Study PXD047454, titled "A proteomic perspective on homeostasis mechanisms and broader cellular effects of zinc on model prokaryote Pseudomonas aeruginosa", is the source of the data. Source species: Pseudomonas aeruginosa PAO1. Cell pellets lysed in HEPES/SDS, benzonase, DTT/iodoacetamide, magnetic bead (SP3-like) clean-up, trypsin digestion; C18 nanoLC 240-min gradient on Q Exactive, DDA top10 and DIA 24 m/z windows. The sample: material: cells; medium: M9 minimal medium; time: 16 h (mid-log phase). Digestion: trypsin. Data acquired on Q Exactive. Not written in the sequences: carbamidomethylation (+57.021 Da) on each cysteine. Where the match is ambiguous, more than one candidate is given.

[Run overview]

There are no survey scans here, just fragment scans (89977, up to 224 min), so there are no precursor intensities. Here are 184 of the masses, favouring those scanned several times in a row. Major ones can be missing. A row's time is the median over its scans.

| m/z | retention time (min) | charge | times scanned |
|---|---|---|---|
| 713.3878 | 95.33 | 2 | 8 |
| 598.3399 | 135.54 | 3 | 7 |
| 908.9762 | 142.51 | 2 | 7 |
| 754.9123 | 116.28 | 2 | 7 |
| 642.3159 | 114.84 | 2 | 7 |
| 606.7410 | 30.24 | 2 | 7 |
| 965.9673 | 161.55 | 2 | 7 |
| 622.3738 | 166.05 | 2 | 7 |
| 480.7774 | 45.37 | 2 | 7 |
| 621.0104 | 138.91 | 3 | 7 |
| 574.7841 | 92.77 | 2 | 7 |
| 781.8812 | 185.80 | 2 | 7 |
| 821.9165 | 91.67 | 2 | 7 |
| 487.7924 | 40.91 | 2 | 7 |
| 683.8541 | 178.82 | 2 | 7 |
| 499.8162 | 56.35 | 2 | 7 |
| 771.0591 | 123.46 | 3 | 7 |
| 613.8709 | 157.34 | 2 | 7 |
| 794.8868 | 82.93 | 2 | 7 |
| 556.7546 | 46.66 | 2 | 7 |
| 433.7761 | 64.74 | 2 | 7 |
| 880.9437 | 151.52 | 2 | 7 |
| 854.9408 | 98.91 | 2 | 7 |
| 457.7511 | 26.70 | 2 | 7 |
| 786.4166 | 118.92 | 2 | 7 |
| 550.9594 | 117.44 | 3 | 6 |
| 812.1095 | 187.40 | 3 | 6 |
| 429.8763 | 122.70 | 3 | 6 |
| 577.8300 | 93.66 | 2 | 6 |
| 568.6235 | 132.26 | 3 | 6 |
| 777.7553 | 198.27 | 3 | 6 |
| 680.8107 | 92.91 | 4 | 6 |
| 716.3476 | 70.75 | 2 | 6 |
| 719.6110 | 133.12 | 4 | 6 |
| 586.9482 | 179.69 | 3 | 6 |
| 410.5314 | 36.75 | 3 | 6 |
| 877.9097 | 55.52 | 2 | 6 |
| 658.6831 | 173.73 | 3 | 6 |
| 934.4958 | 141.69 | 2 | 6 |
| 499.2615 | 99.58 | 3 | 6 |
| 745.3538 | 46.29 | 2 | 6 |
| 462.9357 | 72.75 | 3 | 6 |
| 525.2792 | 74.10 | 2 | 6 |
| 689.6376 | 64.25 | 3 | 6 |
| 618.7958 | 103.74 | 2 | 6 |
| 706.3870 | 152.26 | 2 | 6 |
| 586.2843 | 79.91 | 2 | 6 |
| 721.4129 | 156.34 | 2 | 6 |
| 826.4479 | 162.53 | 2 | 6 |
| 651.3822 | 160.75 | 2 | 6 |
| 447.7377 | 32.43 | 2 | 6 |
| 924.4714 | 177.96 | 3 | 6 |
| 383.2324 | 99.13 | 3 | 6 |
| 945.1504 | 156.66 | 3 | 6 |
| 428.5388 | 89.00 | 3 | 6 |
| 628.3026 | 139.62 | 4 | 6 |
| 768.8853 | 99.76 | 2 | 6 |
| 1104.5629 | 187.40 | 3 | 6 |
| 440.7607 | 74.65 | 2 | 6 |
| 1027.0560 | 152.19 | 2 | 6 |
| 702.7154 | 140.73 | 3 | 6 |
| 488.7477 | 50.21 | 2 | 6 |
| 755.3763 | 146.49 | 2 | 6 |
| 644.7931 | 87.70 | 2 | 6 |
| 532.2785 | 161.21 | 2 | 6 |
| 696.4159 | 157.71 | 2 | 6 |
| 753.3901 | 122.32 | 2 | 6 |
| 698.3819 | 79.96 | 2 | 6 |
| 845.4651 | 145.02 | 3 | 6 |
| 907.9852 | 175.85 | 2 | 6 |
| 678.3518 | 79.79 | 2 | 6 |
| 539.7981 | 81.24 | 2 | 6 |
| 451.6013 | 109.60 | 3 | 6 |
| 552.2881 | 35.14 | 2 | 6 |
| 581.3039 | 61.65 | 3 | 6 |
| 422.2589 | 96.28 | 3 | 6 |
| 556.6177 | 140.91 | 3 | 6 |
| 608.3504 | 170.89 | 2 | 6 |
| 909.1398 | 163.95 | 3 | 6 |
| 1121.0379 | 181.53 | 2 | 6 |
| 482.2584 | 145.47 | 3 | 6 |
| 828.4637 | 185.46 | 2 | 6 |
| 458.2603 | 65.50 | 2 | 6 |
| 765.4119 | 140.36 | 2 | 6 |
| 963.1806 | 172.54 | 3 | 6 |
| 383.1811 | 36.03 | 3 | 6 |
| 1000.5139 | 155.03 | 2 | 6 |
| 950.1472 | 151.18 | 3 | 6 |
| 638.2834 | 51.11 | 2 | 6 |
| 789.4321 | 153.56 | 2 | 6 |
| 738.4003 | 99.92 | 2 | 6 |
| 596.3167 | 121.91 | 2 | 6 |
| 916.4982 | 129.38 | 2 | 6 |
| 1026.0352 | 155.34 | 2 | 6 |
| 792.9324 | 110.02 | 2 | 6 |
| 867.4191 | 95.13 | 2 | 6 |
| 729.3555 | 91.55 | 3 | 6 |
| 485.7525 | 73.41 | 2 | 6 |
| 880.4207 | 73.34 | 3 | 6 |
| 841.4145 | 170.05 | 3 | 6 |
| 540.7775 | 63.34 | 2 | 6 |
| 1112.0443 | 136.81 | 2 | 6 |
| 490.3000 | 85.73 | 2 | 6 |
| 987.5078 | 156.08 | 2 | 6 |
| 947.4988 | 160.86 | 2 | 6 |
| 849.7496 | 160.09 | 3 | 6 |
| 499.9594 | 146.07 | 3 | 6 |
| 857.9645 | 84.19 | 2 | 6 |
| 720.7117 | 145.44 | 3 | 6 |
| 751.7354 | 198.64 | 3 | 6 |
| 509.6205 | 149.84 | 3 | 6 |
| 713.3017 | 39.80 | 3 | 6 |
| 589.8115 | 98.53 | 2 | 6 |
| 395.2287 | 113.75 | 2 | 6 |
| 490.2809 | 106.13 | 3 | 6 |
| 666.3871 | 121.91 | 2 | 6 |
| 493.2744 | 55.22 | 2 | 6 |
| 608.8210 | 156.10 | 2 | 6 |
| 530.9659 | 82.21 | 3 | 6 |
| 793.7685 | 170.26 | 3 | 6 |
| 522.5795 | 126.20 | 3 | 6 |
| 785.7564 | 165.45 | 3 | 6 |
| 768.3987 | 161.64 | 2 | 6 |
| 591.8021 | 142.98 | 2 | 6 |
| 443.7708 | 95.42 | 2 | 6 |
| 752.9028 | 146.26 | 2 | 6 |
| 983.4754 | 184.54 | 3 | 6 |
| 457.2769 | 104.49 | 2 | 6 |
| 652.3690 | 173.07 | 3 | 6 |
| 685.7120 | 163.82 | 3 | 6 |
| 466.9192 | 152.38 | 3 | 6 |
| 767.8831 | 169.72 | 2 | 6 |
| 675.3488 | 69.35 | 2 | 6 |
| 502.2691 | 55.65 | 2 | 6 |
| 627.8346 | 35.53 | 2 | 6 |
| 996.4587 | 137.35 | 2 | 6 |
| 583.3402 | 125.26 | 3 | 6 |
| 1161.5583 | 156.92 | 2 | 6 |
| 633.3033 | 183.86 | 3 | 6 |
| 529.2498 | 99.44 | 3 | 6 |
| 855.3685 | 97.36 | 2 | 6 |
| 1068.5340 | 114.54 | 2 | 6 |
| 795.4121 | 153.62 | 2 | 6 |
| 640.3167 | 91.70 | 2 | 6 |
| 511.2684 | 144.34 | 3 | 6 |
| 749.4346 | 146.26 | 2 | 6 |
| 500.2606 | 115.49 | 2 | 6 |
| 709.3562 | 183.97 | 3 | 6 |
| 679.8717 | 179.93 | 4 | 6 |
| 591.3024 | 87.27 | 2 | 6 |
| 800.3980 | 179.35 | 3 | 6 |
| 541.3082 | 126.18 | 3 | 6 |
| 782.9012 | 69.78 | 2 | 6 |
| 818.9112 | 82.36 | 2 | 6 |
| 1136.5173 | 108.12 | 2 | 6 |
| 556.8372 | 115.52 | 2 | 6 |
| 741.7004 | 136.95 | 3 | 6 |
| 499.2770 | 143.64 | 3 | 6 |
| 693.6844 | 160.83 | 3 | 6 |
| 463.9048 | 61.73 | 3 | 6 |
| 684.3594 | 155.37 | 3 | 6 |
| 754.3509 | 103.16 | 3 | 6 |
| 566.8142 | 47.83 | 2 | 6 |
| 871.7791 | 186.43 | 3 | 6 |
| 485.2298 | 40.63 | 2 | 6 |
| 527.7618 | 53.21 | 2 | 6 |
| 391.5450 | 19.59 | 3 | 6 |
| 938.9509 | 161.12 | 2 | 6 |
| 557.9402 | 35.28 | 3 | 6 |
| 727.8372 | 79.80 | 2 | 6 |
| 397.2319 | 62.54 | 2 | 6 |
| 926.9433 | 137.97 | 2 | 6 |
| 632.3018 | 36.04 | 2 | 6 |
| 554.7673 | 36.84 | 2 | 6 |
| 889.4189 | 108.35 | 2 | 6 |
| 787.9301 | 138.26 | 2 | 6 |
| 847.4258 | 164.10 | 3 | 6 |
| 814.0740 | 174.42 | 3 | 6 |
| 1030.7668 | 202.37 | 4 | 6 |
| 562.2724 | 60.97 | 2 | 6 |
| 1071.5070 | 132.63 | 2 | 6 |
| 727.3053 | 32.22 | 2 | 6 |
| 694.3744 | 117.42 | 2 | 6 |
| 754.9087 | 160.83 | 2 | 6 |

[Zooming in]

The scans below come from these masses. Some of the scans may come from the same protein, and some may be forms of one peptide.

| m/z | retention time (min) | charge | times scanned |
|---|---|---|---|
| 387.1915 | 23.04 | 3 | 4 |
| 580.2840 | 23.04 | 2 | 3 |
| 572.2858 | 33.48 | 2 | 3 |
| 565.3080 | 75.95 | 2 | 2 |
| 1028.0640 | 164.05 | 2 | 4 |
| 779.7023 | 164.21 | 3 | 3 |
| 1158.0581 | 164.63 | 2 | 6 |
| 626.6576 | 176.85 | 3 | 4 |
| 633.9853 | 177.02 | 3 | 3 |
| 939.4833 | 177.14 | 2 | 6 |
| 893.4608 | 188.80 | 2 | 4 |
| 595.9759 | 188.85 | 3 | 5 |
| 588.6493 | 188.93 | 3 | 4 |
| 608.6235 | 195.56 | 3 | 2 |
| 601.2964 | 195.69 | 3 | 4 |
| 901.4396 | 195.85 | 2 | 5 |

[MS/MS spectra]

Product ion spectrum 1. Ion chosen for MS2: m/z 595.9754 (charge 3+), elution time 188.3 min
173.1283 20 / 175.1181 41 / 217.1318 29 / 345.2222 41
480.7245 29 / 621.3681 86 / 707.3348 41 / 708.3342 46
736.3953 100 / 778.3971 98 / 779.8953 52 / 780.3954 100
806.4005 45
Peak assignments: y1 175.1181 | y3 345.2222 | y5 621.3681 | y6 736.3953 | y13^2+ 779.8953 | b7 707.3348 | b8 806.4005
Proposed peptides:
#1 AGVSQLEVPFDYLIGR, carrying a sodium ion in place of a proton (+21.982 Da) at an undetermined site (confidence 0.40)
#2 something unlisted (confidence 0.60)

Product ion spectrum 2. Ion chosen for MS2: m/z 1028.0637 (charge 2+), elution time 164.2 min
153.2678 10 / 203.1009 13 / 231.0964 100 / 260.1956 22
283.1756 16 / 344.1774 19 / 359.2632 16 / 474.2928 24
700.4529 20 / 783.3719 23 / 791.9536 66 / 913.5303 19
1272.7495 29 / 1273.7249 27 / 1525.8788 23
Peak assignments: y2 260.1956 | y3 359.2632 | y4 474.2928 | y6 700.4529 | y11 1272.7495 | y14 1525.8788 | y15^2+ 791.9536 | b2 231.0964 | b3 344.1774 | a2 203.1009
Proposed peptides:
#1 TEIEGPGVLSKEDIIDVLK (confidence 0.99)

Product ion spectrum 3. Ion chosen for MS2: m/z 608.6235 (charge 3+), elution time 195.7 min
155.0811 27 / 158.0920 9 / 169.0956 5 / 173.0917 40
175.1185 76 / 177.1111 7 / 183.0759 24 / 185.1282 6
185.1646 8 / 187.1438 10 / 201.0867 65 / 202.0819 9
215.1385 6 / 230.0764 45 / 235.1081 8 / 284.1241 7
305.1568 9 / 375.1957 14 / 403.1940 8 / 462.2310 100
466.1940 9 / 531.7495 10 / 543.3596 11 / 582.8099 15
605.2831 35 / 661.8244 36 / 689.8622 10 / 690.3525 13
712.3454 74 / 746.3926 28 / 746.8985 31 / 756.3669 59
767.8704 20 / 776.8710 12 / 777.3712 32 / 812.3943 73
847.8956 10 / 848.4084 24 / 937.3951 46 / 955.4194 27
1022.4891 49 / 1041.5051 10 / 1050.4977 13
Peak assignments: none
Proposed peptides: unidentified

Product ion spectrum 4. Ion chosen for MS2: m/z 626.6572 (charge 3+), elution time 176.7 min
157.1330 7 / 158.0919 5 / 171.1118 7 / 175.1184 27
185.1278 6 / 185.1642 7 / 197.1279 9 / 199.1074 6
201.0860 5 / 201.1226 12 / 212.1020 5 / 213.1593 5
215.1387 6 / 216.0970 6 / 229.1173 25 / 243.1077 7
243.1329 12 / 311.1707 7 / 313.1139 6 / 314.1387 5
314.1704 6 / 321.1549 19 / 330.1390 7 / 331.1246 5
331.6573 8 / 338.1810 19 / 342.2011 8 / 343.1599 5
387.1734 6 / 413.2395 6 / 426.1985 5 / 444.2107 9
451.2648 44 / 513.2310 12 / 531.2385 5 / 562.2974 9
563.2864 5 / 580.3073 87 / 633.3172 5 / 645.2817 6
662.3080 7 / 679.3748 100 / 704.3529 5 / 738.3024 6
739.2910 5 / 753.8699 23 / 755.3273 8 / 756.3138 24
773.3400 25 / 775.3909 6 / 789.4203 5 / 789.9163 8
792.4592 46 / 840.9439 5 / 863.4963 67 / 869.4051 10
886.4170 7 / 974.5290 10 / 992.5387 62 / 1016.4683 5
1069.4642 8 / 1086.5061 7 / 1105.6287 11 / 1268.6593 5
Peak assignments: y1 175.1184 | y2 338.1810 | y3 451.2648 | y4 580.3073 | y5 679.3748 | y6 792.4592 | y7 863.4963 | y8 992.5387 | y9 1105.6287 | b2 229.1173 | b3 343.1599 | b4 444.2107 | b5 531.2385 | b6 645.2817 | b7 773.3400 | b8 886.4170 | b10 1086.5061 | y1-NH3 158.0919 | y2-NH3 321.1549 | y4-H2O 562.2974 | y4-NH3 563.2864 | y8-H2O 974.5290 | b4-H2O 426.1985 | b5-H2O 513.2310 | b7-H2O 755.3273 | b7-NH3 756.3138 | b8-NH3 869.4051 | a2 201.1226 | internal AL-CO 157.1330 | internal AL 185.1278 | internal LV-CO 185.1642 | internal EA 201.0860 | internal LV 213.1593 | internal LE-CO 215.1387 | internal NT 216.0970 | internal NQ 243.1077 | internal LE 243.1329 | internal DNT-H2O 313.1139 | internal LEA 314.1704 | internal SNQ 330.1390 | internal DNT 331.1246 | internal LVE 342.2011 | internal EALV 413.2395
Proposed peptides:
#1 IDNTSNQLEALVEIYR (confidence 0.99)

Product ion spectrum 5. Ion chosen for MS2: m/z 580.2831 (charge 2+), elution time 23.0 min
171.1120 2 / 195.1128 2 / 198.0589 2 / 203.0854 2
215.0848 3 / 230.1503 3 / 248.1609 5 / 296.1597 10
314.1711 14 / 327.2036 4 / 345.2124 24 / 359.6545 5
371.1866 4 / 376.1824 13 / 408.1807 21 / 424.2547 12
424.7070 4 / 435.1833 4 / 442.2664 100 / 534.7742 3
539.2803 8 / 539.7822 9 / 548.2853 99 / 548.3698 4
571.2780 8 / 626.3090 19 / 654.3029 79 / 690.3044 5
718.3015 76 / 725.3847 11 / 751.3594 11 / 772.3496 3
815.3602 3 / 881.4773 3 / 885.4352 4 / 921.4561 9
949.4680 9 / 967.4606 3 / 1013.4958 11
Peak assignments: y2 248.1609 | y3 345.2124 | y4 442.2664 | y7 725.3847 | y8 881.4773 | b3 435.1833 | b6 718.3015 | b6^2+ 359.6545 | b7 815.3602 | b7^2+ 408.1807 | y2-H2O 230.1503 | y3-H2O 327.2036 | y4-H2O 424.2547 | b2-CH4SO 215.0848 | b3-CH4SO 371.1866 | b6-CH4SO 654.3029 | b7-CH4SO 751.3594 | a6 690.3044 | precursor-CH4SO^2+ 548.2853 | precursor-H2O^2+ 571.2780 | internal PP 195.1128 | internal PPT 296.1597
Proposed peptides:
#1 M(ox)MRPGEPPTK (confidence 0.55)
#2 MM(ox)RPGEPPTK (confidence 0.45)

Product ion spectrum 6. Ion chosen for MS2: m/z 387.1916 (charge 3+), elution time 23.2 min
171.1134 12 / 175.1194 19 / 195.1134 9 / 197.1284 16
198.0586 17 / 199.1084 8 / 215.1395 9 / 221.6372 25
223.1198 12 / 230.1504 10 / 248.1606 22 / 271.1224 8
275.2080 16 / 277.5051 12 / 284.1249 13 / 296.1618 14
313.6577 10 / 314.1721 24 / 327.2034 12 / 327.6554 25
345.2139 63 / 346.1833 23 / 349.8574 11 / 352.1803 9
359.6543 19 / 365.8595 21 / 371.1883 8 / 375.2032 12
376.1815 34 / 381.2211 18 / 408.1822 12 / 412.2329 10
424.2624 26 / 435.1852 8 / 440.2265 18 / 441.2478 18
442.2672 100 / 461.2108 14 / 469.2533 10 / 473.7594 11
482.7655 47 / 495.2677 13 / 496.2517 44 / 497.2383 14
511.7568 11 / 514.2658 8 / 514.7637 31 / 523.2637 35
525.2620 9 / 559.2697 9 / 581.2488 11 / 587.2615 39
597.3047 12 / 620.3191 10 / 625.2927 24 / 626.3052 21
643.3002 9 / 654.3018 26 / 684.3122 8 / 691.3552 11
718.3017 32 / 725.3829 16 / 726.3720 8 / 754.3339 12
Peak assignments: y2 248.1606 | y3 345.2139 | y4 442.2672 | y4^2+ 221.6372 | y7 725.3829 | y8^2+ 441.2478 | y9^2+ 514.7637 | b3 435.1852 | b6 718.3017 | b6^2+ 359.6543 | b7^2+ 408.1822 | y2-H2O 230.1504 | y3-H2O 327.2034 | y9-CH4SO^2+ 482.7655 | b3-CH4SO 371.1883 | b5-CH4SO 525.2620 | b6-CH4SO 654.3018 | precursor-CH4SO^3+ 365.8595 | internal PGE 284.1249 | internal PPT 296.1618 | internal RPGE 440.2265
Proposed peptides:
#1 MM(ox)RPGEPPTK (confidence 0.75)
#2 M(ox)MRPGEPPTK (confidence 0.20)

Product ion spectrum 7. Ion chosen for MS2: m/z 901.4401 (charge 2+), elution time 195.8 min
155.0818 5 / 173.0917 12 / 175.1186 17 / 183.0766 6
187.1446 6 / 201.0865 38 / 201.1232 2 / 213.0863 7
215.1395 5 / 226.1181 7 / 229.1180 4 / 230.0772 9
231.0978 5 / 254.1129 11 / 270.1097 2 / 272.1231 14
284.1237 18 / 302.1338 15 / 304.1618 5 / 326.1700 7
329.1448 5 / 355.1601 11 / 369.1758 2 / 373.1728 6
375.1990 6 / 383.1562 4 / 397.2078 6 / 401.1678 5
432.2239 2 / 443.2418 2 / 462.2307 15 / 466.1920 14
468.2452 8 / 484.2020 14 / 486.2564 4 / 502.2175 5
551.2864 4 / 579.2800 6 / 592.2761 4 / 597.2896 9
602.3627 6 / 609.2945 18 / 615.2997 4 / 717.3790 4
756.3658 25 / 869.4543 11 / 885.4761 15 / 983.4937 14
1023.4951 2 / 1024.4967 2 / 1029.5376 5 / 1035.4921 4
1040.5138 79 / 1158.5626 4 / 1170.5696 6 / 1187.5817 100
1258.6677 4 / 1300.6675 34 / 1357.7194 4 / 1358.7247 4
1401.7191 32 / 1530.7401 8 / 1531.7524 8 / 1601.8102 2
Peak assignments: y1 175.1186 | y2 304.1618 | y3 375.1990 | y4 462.2307 | y5 609.2945 | y6 756.3658 | y7 869.4543 | y8 983.4937 | y9 1040.5138 | y10 1187.5817 | y11 1300.6675 | y12 1401.7191 | y13 1530.7401 | y14 1601.8102 | b2 201.0865 | b3 272.1231 | b4 401.1678 | b5 502.2175 | b6 615.2997 | y5-NH3 592.2761 | y9-NH3 1023.4951 | y10-NH3 1170.5696 | b2-H2O 183.0766 | b3-H2O 254.1129 | b4-H2O 383.1562 | b5-H2O 484.2020 | b6-H2O 597.2896 | a2 173.0917 | a4 373.1728 | internal TL-CO 187.1446 | internal ET-H2O 213.0863 | internal TL 215.1395 | internal ET 231.0978 | internal AET-H2O 284.1237 | internal AET 302.1338 | internal LFGN 432.2239 | y9-NH3 iso1 1024.4967 | y13 iso1 1531.7524
Proposed peptides:
#1 EAAETLFGNLFFSAER (confidence 0.99)

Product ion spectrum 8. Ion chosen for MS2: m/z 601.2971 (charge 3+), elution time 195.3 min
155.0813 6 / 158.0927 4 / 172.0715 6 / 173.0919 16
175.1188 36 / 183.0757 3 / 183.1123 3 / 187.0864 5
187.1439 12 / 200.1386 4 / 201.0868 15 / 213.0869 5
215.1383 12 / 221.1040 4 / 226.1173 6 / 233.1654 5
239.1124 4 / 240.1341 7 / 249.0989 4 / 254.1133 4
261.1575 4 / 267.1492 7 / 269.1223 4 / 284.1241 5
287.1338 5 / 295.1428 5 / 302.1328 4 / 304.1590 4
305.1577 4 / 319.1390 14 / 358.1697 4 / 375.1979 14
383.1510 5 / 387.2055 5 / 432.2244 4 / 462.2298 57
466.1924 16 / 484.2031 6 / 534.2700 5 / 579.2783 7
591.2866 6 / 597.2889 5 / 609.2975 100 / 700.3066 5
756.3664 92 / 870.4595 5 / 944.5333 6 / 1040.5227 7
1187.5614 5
Same neutral mass as scan 7, at another charge. Shared peaks include scan 7's b2, y1, y2, y3, y4, y5, y6 and y9.
Peak assignments: y1 175.1188 | y2 304.1590 | y3 375.1979 | y4 462.2298 | y5 609.2975 | y6 756.3664 | y9 1040.5227 | b2 201.0868 | y1-NH3 158.0927 | y2-NH3 287.1338 | y3-NH3 358.1697 | y5-H2O 591.2866 | b2-H2O 183.0757 | b3-H2O 254.1133 | b4-H2O 383.1510 | b5-H2O 484.2031 | b6-H2O 597.2889 | a2 173.0919 | internal GN 172.0715 | internal TL-CO 187.1439 | internal TL 215.1383 | internal LF-CO 233.1654 | internal LF 261.1575 | internal FF-CO 267.1492 | internal AET-H2O 284.1241 | internal FF 295.1428 | internal AET 302.1328 | internal FGN 319.1390 | internal LFGN 432.2244
Proposed peptides:
#1 EAAETLFGNLFFSAER (confidence 0.99)

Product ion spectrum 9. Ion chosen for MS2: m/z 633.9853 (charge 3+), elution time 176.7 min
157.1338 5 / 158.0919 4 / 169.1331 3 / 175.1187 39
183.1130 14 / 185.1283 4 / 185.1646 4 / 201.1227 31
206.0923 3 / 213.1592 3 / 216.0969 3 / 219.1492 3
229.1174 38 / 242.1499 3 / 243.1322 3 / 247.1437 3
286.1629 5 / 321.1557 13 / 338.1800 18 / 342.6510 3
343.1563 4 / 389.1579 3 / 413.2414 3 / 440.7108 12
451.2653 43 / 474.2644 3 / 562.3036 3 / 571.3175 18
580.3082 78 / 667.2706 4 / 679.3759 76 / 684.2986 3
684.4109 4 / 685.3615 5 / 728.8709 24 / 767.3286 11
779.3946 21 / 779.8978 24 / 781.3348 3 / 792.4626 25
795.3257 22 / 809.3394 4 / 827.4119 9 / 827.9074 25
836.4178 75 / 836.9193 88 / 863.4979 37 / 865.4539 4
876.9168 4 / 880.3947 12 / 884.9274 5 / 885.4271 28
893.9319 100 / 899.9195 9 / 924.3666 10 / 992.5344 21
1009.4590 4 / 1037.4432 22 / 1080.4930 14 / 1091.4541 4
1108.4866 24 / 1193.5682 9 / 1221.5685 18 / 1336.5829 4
Peak assignments: none
Proposed peptides: not identified

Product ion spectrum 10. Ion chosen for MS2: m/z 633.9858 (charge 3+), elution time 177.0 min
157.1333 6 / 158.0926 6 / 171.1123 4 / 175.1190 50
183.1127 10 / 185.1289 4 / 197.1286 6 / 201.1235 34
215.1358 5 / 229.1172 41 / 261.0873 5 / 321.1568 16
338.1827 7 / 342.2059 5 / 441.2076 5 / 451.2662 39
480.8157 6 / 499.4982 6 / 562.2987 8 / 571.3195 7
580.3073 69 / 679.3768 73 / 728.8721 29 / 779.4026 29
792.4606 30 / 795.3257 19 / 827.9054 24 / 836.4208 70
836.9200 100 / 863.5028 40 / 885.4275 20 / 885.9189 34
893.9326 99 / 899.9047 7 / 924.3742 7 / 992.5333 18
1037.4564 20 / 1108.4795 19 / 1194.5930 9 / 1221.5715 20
Peak assignments: none
Proposed peptides: unassigned

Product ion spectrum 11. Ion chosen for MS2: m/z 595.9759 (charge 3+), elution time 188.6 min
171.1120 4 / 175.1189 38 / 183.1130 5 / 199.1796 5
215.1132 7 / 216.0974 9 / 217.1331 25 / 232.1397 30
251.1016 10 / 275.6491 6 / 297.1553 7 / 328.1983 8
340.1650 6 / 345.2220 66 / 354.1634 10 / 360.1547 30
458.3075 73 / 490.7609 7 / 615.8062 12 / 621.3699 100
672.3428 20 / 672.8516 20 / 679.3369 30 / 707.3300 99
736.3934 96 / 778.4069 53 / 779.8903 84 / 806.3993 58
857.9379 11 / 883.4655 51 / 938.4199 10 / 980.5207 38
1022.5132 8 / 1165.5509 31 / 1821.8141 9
Peak assignments: y1 175.1189 | y2 232.1397 | y3 345.2220 | y4 458.3075 | y5 621.3699 | y6 736.3934 | y7 883.4655 | y8 980.5207 | y8^2+ 490.7609 | y10^2+ 615.8062 | y11^2+ 672.3428 | y13^2+ 779.8903 | y15^2+ 857.9379 | b7 707.3300 | b8 806.3993 | b11 1165.5509 | y2-NH3 215.1132 | y3-NH3 328.1983 | b4-H2O 297.1553 | a7 679.3369 | a8 778.4069 | internal IG 171.1120 | internal SQ 216.0974 | internal E(na)V 251.1016 | internal PFD 360.1547
Proposed peptides:
#1 AGVSQLEVPFDYLIGR plus a sodium ion in place of a proton (+21.982 Da), site not determined (confidence 0.90)

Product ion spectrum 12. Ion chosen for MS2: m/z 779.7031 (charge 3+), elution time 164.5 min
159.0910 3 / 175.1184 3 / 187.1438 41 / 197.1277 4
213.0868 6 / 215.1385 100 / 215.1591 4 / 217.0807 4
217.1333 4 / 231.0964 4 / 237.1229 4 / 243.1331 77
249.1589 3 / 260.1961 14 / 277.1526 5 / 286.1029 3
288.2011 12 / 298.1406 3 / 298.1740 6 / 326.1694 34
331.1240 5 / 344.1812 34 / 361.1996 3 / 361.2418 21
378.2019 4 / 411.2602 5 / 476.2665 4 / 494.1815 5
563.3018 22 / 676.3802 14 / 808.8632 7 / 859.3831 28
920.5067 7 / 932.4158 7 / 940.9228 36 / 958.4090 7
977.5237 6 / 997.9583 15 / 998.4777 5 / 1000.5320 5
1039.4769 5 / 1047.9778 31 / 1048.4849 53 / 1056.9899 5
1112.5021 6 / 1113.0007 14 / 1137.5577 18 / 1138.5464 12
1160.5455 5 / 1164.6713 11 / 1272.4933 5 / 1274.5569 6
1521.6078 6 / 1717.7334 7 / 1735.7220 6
Peak assignments: y2 260.1961 | y3 361.2418 | y4 476.2665 | y5 563.3018 | y6 676.3802 | y8 920.5067 | y9 977.5237 | y10 1137.5577 | y11 1274.5569 | y14^2+ 808.8632 | y15^2+ 859.3831 | y16^2+ 940.9228 | y18^2+ 1047.9778 | y19^2+ 1112.5021 | b2 243.1331 | b3 344.1812 | y16-NH3^2+ 932.4158 | y18-NH3^2+ 1039.4769 | b3-H2O 326.1694 | a2 215.1385 | internal ET-H2O 213.0868 | internal DT 217.0807 | internal ET 231.0964 | internal LY-CO 249.1589 | internal LY 277.1526 | internal TND 331.1240 | internal TLY 378.2019 | y18^2+ iso1 1048.4849 | y19^2+ iso1 1113.0007
Proposed peptides:
#1 IETLYTNDIDCGPFISDTLK, carrying a sodium ion in place of a proton (+21.982 Da) at an undetermined site (confidence 0.90)

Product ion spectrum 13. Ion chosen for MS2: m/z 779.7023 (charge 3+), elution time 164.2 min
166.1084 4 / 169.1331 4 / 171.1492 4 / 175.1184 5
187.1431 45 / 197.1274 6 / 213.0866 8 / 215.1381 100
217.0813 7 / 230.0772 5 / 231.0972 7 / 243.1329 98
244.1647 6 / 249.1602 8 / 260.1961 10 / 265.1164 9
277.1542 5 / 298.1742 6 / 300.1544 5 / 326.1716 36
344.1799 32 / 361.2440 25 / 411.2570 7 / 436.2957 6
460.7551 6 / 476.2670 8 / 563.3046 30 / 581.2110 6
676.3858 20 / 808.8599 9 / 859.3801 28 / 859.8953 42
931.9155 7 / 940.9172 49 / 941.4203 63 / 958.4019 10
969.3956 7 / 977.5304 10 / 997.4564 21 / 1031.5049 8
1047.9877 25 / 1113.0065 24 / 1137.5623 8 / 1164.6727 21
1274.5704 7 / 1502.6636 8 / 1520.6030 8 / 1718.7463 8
Same precursor as scan 12 and at about the same time. Recurring here: scan 12's y6, y9, y10, y11, y14^2+, y15^2+, y16^2+ and y18^2+.
Peak assignments: y2 260.1961 | y3 361.2440 | y4 476.2670 | y5 563.3046 | y6 676.3858 | y8^2+ 460.7551 | y9 977.5304 | y10 1137.5623 | y11 1274.5704 | y13 1502.6636 | y14^2+ 808.8599 | y15^2+ 859.3801 | y16^2+ 940.9172 | y17^2+ 997.4564 | y18^2+ 1047.9877 | b2 243.1329 | b3 344.1799 | y16-H2O^2+ 931.9155 | b3-H2O 326.1716 | a2 215.1381 | internal ET-H2O 213.0866 | internal DT 217.0813 | internal ND 230.0772 | internal ET 231.0972 | internal LY-CO 249.1602 | internal YT 265.1164 | internal LY 277.1542 | y16^2+ iso1 941.4203
Proposed peptides:
#1 IETLYTNDIDCGPFISDTLK + a sodium ion in place of a proton (+21.982 Da) (site open) (confidence 0.90)

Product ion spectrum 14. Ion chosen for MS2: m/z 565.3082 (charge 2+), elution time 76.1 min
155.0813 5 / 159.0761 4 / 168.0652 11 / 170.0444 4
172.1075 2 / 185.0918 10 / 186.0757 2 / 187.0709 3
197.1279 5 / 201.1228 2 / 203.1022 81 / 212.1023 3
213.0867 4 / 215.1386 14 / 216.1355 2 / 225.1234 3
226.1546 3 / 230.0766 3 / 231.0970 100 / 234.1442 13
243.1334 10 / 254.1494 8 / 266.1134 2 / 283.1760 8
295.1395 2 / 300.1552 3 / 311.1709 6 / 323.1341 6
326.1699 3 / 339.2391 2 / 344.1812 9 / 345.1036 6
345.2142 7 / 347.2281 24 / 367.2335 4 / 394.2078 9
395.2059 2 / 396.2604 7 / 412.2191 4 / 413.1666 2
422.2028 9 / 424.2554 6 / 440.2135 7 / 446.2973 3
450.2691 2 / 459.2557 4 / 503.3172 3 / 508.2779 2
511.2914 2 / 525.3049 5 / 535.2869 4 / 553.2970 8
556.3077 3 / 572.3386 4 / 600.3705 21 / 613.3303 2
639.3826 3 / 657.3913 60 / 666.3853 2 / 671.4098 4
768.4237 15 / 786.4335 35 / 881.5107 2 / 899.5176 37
Against scan 2, this peptide measures about 925.51 Da lighter. The peaks in common include that scan's b2 and b3. Shifted by that mass: that scan's y14 to 600.3705 (y6 here).
Peak assignments: y2 234.1442 | y3 347.2281 | y4 446.2973 | y5 503.3172 | y6 600.3705 | y7 657.3913 | y8 786.4335 | y9 899.5176 | b2 231.0970 | b3 344.1812 | y2-H2O 216.1355 | y7-H2O 639.3826 | y8-H2O 768.4237 | y9-H2O 881.5107 | b2-H2O 213.0867 | b3-H2O 326.1699 | a2 203.1022 | precursor-H2O^2+ 556.3077 | internal GP 155.0813 | internal EG-CO 159.0761 | internal EG 187.0709 | internal LS 201.1228 | internal GPG 212.1023 | internal EI-CO 215.1386 | internal EI-H2O 225.1234 | internal EI 243.1334 | internal PGV 254.1494 | internal IEG 300.1552 | internal GPGV 311.1709 | internal PGVL 367.2335
Proposed peptides:
#1 TEIEGPGVLSK (confidence 0.99)
Likely interfering peptide: DNDLVINPTK (2+, m/z 564.80): b2 230.0766 | b3 345.1036 | y3 345.2142 | y4 459.2557 | y5 572.3386 | y6 671.4098

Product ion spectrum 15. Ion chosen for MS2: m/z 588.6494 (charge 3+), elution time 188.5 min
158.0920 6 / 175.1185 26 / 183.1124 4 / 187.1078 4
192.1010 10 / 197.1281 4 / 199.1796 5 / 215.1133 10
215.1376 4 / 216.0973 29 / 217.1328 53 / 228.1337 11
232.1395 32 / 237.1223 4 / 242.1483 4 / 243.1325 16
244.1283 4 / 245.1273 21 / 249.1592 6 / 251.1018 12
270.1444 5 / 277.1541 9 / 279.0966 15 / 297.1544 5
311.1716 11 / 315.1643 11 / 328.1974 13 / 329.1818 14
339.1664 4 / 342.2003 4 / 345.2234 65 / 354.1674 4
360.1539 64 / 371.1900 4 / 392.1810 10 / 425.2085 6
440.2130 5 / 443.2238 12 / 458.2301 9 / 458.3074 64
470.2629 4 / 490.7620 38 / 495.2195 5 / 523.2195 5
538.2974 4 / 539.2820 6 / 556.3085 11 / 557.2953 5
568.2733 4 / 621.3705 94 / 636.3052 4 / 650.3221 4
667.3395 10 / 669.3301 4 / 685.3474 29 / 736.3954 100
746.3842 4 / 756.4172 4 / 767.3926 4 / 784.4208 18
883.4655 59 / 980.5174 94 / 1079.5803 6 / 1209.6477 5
Relative to scan 11, this peptide measures about 21.98 Da lighter. Recurring here: that scan's y2, y3, y4, y5, y6, y7, y8 and y8^2+. Shifted by that mass: scan 11's b7 to 685.3474, b8 to 784.4208.
Peak assignments: y1 175.1185 | y2 232.1395 | y3 345.2234 | y4 458.3074 | y5 621.3705 | y6 736.3954 | y7 883.4655 | y8 980.5174 | y8^2+ 490.7620 | y9 1079.5803 | b3 228.1337 | b4 315.1643 | b5 443.2238 | b6 556.3085 | b7 685.3474 | b8 784.4208 | y1-NH3 158.0920 | y2-NH3 215.1133 | y3-NH3 328.1974 | b4-H2O 297.1544 | b5-H2O 425.2085 | b6-H2O 538.2974 | b6-NH3 539.2820 | b7-H2O 667.3395 | b8-NH3 767.3926 | internal VS 187.1078 | internal VP 197.1281 | internal LE-CO 215.1376 | internal SQ 216.0973 | internal PF-CO 217.1328 | internal QL 242.1483 | internal LE 243.1325 | internal GVS 244.1283 | internal PF 245.1273 | internal YL-CO 249.1592 | internal DY-CO 251.1018 | internal YL 277.1541 | internal DY 279.0966 | internal SQL-H2O 311.1716 | internal SQL 329.1818 | internal LEV 342.2003 | internal PFD 360.1539 | internal QLE 371.1900 | internal DYL 392.1810 | internal QLEV 470.2629 | internal PFDY 523.2195 | internal PFDYL 636.3052
Proposed peptides:
#1 AGVSQLEVPFDYLIGR (confidence 0.99)

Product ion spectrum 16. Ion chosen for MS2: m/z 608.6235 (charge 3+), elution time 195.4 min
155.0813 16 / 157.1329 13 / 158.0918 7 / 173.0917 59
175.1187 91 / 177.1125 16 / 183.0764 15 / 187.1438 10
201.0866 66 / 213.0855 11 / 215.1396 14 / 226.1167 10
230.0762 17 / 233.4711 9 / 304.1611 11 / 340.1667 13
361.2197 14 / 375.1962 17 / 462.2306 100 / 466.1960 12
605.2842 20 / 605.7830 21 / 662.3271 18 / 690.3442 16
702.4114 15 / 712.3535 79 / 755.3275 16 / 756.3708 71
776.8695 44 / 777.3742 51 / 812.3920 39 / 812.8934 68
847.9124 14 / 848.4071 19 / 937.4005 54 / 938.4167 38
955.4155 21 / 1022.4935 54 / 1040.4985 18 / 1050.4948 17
Peak assignments: none
Proposed peptides: no peptide assigned

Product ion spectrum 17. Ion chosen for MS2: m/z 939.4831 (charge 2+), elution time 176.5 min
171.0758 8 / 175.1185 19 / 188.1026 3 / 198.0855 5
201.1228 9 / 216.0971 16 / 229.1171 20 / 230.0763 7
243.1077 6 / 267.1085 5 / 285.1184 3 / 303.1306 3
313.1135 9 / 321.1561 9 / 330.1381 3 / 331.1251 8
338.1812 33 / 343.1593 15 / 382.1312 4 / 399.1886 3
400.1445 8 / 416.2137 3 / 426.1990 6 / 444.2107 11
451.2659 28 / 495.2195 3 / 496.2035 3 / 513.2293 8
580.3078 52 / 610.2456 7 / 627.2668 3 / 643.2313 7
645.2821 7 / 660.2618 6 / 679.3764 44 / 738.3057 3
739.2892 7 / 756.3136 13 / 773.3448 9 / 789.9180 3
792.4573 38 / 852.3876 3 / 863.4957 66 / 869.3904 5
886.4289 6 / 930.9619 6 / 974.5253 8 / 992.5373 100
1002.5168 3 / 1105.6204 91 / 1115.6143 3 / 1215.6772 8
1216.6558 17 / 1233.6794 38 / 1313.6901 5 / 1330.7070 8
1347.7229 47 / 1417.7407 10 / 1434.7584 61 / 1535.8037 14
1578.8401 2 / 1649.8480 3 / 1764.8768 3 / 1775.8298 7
Same neutral mass as scan 4, in a different charge state and at about the same time. Recurring here: that scan's y2, y3, y4, y5, y6, y7, y8 and y9.
Peak assignments: y1 175.1185 | y2 338.1812 | y3 451.2659 | y4 580.3078 | y5 679.3764 | y6 792.4573 | y7 863.4957 | y8 992.5373 | y9 1105.6204 | y10 1233.6794 | y11 1347.7229 | y12 1434.7584 | y13 1535.8037 | y14 1649.8480 | y15 1764.8768 | b2 229.1171 | b3 343.1593 | b4 444.2107 | b6 645.2821 | b7 773.3448 | b8 886.4289 | y2-NH3 321.1561 | y8-H2O 974.5253 | y10-H2O 1215.6772 | y10-NH3 1216.6558 | y11-NH3 1330.7070 | y12-NH3 1417.7407 | b4-H2O 426.1990 | b5-H2O 513.2293 | b6-H2O 627.2668 | b7-NH3 756.3136 | b8-NH3 869.3904 | a2 201.1228 | a4 416.2137 | precursor-NH3^2+ 930.9619 | internal NT-CO 188.1026 | internal NT-H2O 198.0855 | internal NT 216.0971 | internal DN 230.0763 | internal NQ 243.1077 | internal NTS-H2O 285.1184 | internal NTS 303.1306 | internal DNT-H2O 313.1135 | internal SNQ 330.1381 | internal DNT 331.1251
Proposed peptides:
#1 IDNTSNQLEALVEIYR (confidence 0.99)

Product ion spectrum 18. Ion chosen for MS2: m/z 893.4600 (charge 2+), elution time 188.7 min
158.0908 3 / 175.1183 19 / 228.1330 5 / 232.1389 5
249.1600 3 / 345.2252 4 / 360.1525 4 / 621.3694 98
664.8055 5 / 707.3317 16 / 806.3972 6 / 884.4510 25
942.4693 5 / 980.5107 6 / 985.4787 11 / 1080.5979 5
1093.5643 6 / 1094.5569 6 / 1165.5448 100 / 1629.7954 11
Peak assignments: y1 175.1183 | y2 232.1389 | y3 345.2252 | y5 621.3694 | y8 980.5107 | b3 228.1330 | b7 707.3317 | b8 806.3972 | b11 1165.5448 | y1-NH3 158.0908 | precursor-H2O^2+ 884.4510 | internal PFD 360.1525
Proposed peptides:
#1 AGVSQLEVPFDYLIGR plus a sodium ion in place of a proton (+21.982 Da), site not determined (confidence 0.40)
#2 something unlisted (confidence 0.60)

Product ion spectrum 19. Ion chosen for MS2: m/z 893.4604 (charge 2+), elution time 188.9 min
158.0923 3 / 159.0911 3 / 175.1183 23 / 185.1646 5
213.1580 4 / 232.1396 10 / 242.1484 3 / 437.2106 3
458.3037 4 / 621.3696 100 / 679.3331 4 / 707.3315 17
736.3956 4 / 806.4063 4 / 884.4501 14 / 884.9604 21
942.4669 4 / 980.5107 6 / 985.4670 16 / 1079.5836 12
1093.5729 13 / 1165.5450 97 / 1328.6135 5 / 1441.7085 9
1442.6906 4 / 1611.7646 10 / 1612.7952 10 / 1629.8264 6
Same neutral mass as scan 11, at another charge and at about the same time. Shared peaks include that scan's b8, b11, y1, y2, y4, y5, y6 and y8.
Peak assignments: y1 175.1183 | y2 232.1396 | y4 458.3037 | y5 621.3696 | y6 736.3956 | y8 980.5107 | y9 1079.5836 | b7 707.3315 | b8 806.4063 | b11 1165.5450 | b12 1328.6135 | y1-NH3 158.0923 | a7 679.3331 | precursor-H2O^2+ 884.4501 | internal QL 242.1484
Proposed peptides:
#1 AGVSQLEVPFDYLIGR with a sodium ion in place of a proton (+21.982 Da); the site is not settled (confidence 0.90)

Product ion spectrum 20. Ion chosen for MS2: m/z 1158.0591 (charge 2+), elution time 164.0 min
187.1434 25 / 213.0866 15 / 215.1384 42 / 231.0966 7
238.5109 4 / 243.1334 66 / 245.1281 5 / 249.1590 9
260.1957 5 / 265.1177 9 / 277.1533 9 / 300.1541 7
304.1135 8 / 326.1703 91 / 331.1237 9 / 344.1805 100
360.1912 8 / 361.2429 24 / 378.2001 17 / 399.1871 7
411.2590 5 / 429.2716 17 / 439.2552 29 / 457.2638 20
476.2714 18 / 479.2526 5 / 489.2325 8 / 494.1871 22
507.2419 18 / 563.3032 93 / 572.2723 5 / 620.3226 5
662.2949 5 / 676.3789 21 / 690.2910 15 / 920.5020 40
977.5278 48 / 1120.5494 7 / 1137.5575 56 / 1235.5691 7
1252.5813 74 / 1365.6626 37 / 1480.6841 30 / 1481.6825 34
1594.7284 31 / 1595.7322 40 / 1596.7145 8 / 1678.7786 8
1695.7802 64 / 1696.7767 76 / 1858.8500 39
Relative to scan 13, the neutral mass is about 21.98 Da lighter. Shared peaks include that scan's b3, y2, y3, y4, y5, y6, y9 and y10. Shifted by that mass: scan 13's y11 to 1252.5813, y13 to 1480.6841.
Peak assignments: y2 260.1957 | y3 361.2429 | y4 476.2714 | y5 563.3032 | y6 676.3789 | y8 920.5020 | y9 977.5278 | y10 1137.5575 | y11 1252.5813 | y12 1365.6626 | y13 1480.6841 | y14 1594.7284 | y15 1695.7802 | y16 1858.8500 | b2 243.1334 | b3 344.1805 | b4 457.2638 | b5 620.3226 | y11-NH3 1235.5691 | y15-NH3 1678.7786 | b3-H2O 326.1703 | b4-H2O 439.2552 | a2 215.1384 | a4 429.2716 | internal ET-H2O 213.0866 | internal ET 231.0966 | internal PF 245.1281 | internal LY-CO 249.1590 | internal YT 265.1177 | internal LY 277.1533 | internal SDT 304.1135 | internal TND 331.1237 | internal TLY-H2O 360.1912 | internal TLY 378.2001 | internal YTND 494.1871 | internal ETLY 507.2419 | y13 iso1 1481.6825 | y14 iso1 1595.7322 | y15 iso1 1696.7767
Proposed peptides:
#1 IETLYTNDIDCGPFISDTLK (confidence 0.99)

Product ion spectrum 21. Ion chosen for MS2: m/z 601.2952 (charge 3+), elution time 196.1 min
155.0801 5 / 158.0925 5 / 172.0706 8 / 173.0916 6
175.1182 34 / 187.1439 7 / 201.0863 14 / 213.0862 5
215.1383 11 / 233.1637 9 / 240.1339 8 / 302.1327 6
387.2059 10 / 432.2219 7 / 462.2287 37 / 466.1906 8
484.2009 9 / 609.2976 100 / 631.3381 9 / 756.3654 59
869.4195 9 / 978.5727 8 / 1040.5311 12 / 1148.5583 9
Same neutral mass as scan 7, at another charge and at about the same time. Shared peaks include scan 7's b2, y1, y4, y5 and y6.
Peak assignments: y1 175.1182 | y4 462.2287 | y5 609.2976 | y6 756.3654 | b2 201.0863 | y1-NH3 158.0925 | b5-H2O 484.2009 | a2 173.0916 | internal GN 172.0706 | internal TL-CO 187.1439 | internal TL 215.1383 | internal AET 302.1327 | internal LFGN 432.2219
Proposed peptides:
#1 EAAETLFGNLFFSAER (confidence 0.90)

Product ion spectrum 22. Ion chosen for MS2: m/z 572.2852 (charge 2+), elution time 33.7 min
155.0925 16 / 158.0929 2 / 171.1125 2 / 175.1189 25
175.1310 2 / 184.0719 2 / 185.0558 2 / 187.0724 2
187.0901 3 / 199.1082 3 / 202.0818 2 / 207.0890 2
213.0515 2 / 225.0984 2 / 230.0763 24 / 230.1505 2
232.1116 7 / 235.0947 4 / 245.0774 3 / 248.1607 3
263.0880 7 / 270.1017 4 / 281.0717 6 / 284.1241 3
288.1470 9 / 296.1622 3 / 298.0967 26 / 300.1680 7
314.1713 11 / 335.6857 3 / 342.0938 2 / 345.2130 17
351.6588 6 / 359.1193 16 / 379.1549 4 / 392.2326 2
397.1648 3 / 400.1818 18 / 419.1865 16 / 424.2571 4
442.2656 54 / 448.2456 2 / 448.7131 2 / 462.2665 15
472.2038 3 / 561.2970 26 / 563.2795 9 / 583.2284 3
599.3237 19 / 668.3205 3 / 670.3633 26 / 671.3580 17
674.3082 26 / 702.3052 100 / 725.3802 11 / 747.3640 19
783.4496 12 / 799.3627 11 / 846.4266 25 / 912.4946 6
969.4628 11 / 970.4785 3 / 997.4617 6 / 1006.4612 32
Peak assignments: y2 248.1607 | y3 345.2130 | y4 442.2656 | y7 725.3802 | b2 263.0880 | b3 419.1865 | b6 702.3052 | b6^2+ 351.6588 | b7 799.3627 | b7^2+ 400.1818 | b8^2+ 448.7131 | b9 997.4617 | y2-H2O 230.1505 | y4-H2O 424.2571 | b2-H2O 245.0774 | a2 235.0947 | a6 674.3082 | a9 969.4628 | precursor-H2O^2+ 563.2795 | internal PGE 284.1241 | internal PPT 296.1622
Proposed peptides:
#1 MMRPGEPPTK (confidence 0.99)
Likely interfering peptide: NDELAHSSIR (2+, m/z 571.28): y1 175.1189 | b2 230.0763 | b3 359.1193 | y4 462.2665 | b4 472.2038 | y5 599.3237 | y6 670.3633 | y7 783.4496 | y8 912.4946

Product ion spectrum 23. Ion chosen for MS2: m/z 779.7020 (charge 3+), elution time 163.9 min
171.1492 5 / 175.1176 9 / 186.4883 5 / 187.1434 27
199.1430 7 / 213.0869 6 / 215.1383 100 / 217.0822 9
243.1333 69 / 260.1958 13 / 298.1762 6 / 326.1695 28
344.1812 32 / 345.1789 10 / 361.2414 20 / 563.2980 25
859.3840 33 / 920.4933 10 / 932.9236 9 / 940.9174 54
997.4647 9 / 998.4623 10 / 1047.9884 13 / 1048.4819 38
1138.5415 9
Peak assignments: y2 260.1958 | y3 361.2414 | y5 563.2980 | y8 920.4933 | y15^2+ 859.3840 | y16^2+ 940.9174 | y17^2+ 997.4647 | y18^2+ 1047.9884 | b2 243.1333 | b3 344.1812 | b3-H2O 326.1695 | a2 215.1383 | internal DT 217.0822
Proposed peptides:
#1 IETLYTNDIDCGPFISDTLK with a sodium ion in place of a proton (+21.982 Da); the site is not settled (confidence 0.40)
#2 something unlisted (confidence 0.60)

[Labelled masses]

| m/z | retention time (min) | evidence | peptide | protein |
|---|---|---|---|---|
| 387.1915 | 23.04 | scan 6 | MM(ox)RPGEPPTK (site uncertain) | rpoB |
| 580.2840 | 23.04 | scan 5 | M(ox)MRPGEPPTK (site uncertain) | rpoB |
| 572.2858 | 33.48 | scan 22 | MMRPGEPPTK | rpoB |
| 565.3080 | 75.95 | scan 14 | TEIEGPGVLSK | rpoB |
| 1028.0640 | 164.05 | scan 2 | TEIEGPGVLSKEDIIDVLK | rpoB |
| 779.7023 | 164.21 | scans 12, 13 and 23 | IETLYTNDIDCGPFISDTLK with a sodium ion in place of a proton (+21.982 Da); the site is not settled | rpoB |
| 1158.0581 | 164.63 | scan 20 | IETLYTNDIDCGPFISDTLK | rpoB |
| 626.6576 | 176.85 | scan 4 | IDNTSNQLEALVEIYR | rpoB |
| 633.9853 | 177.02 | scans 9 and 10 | not assigned | - |
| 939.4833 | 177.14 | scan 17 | IDNTSNQLEALVEIYR | rpoB |
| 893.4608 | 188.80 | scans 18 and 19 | AGVSQLEVPFDYLIGR + a sodium ion in place of a proton (+21.982 Da) (site open) | rpoB |
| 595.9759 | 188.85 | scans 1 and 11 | AGVSQLEVPFDYLIGR, carrying a sodium ion in place of a proton (+21.982 Da) at an undetermined site | rpoB |
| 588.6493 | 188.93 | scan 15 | AGVSQLEVPFDYLIGR | rpoB |
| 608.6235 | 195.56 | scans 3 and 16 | not assigned | - |
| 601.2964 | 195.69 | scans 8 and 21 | EAAETLFGNLFFSAER | rpoB |
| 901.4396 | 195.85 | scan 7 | EAAETLFGNLFFSAER | rpoB |

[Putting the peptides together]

- Scans 2, 4, 5, 6, 7, 8, 11, 12, 13, 14, 15, 17, 19, 20, 21 and 22: 7 peptides of DNA-directed RNA polymerase subunit beta (rpoB, Q51561). These scans cover residues 285-300, 338-399 and 417-435 of its 1357 residues. Scans 1, 18 and 23 may belong here too.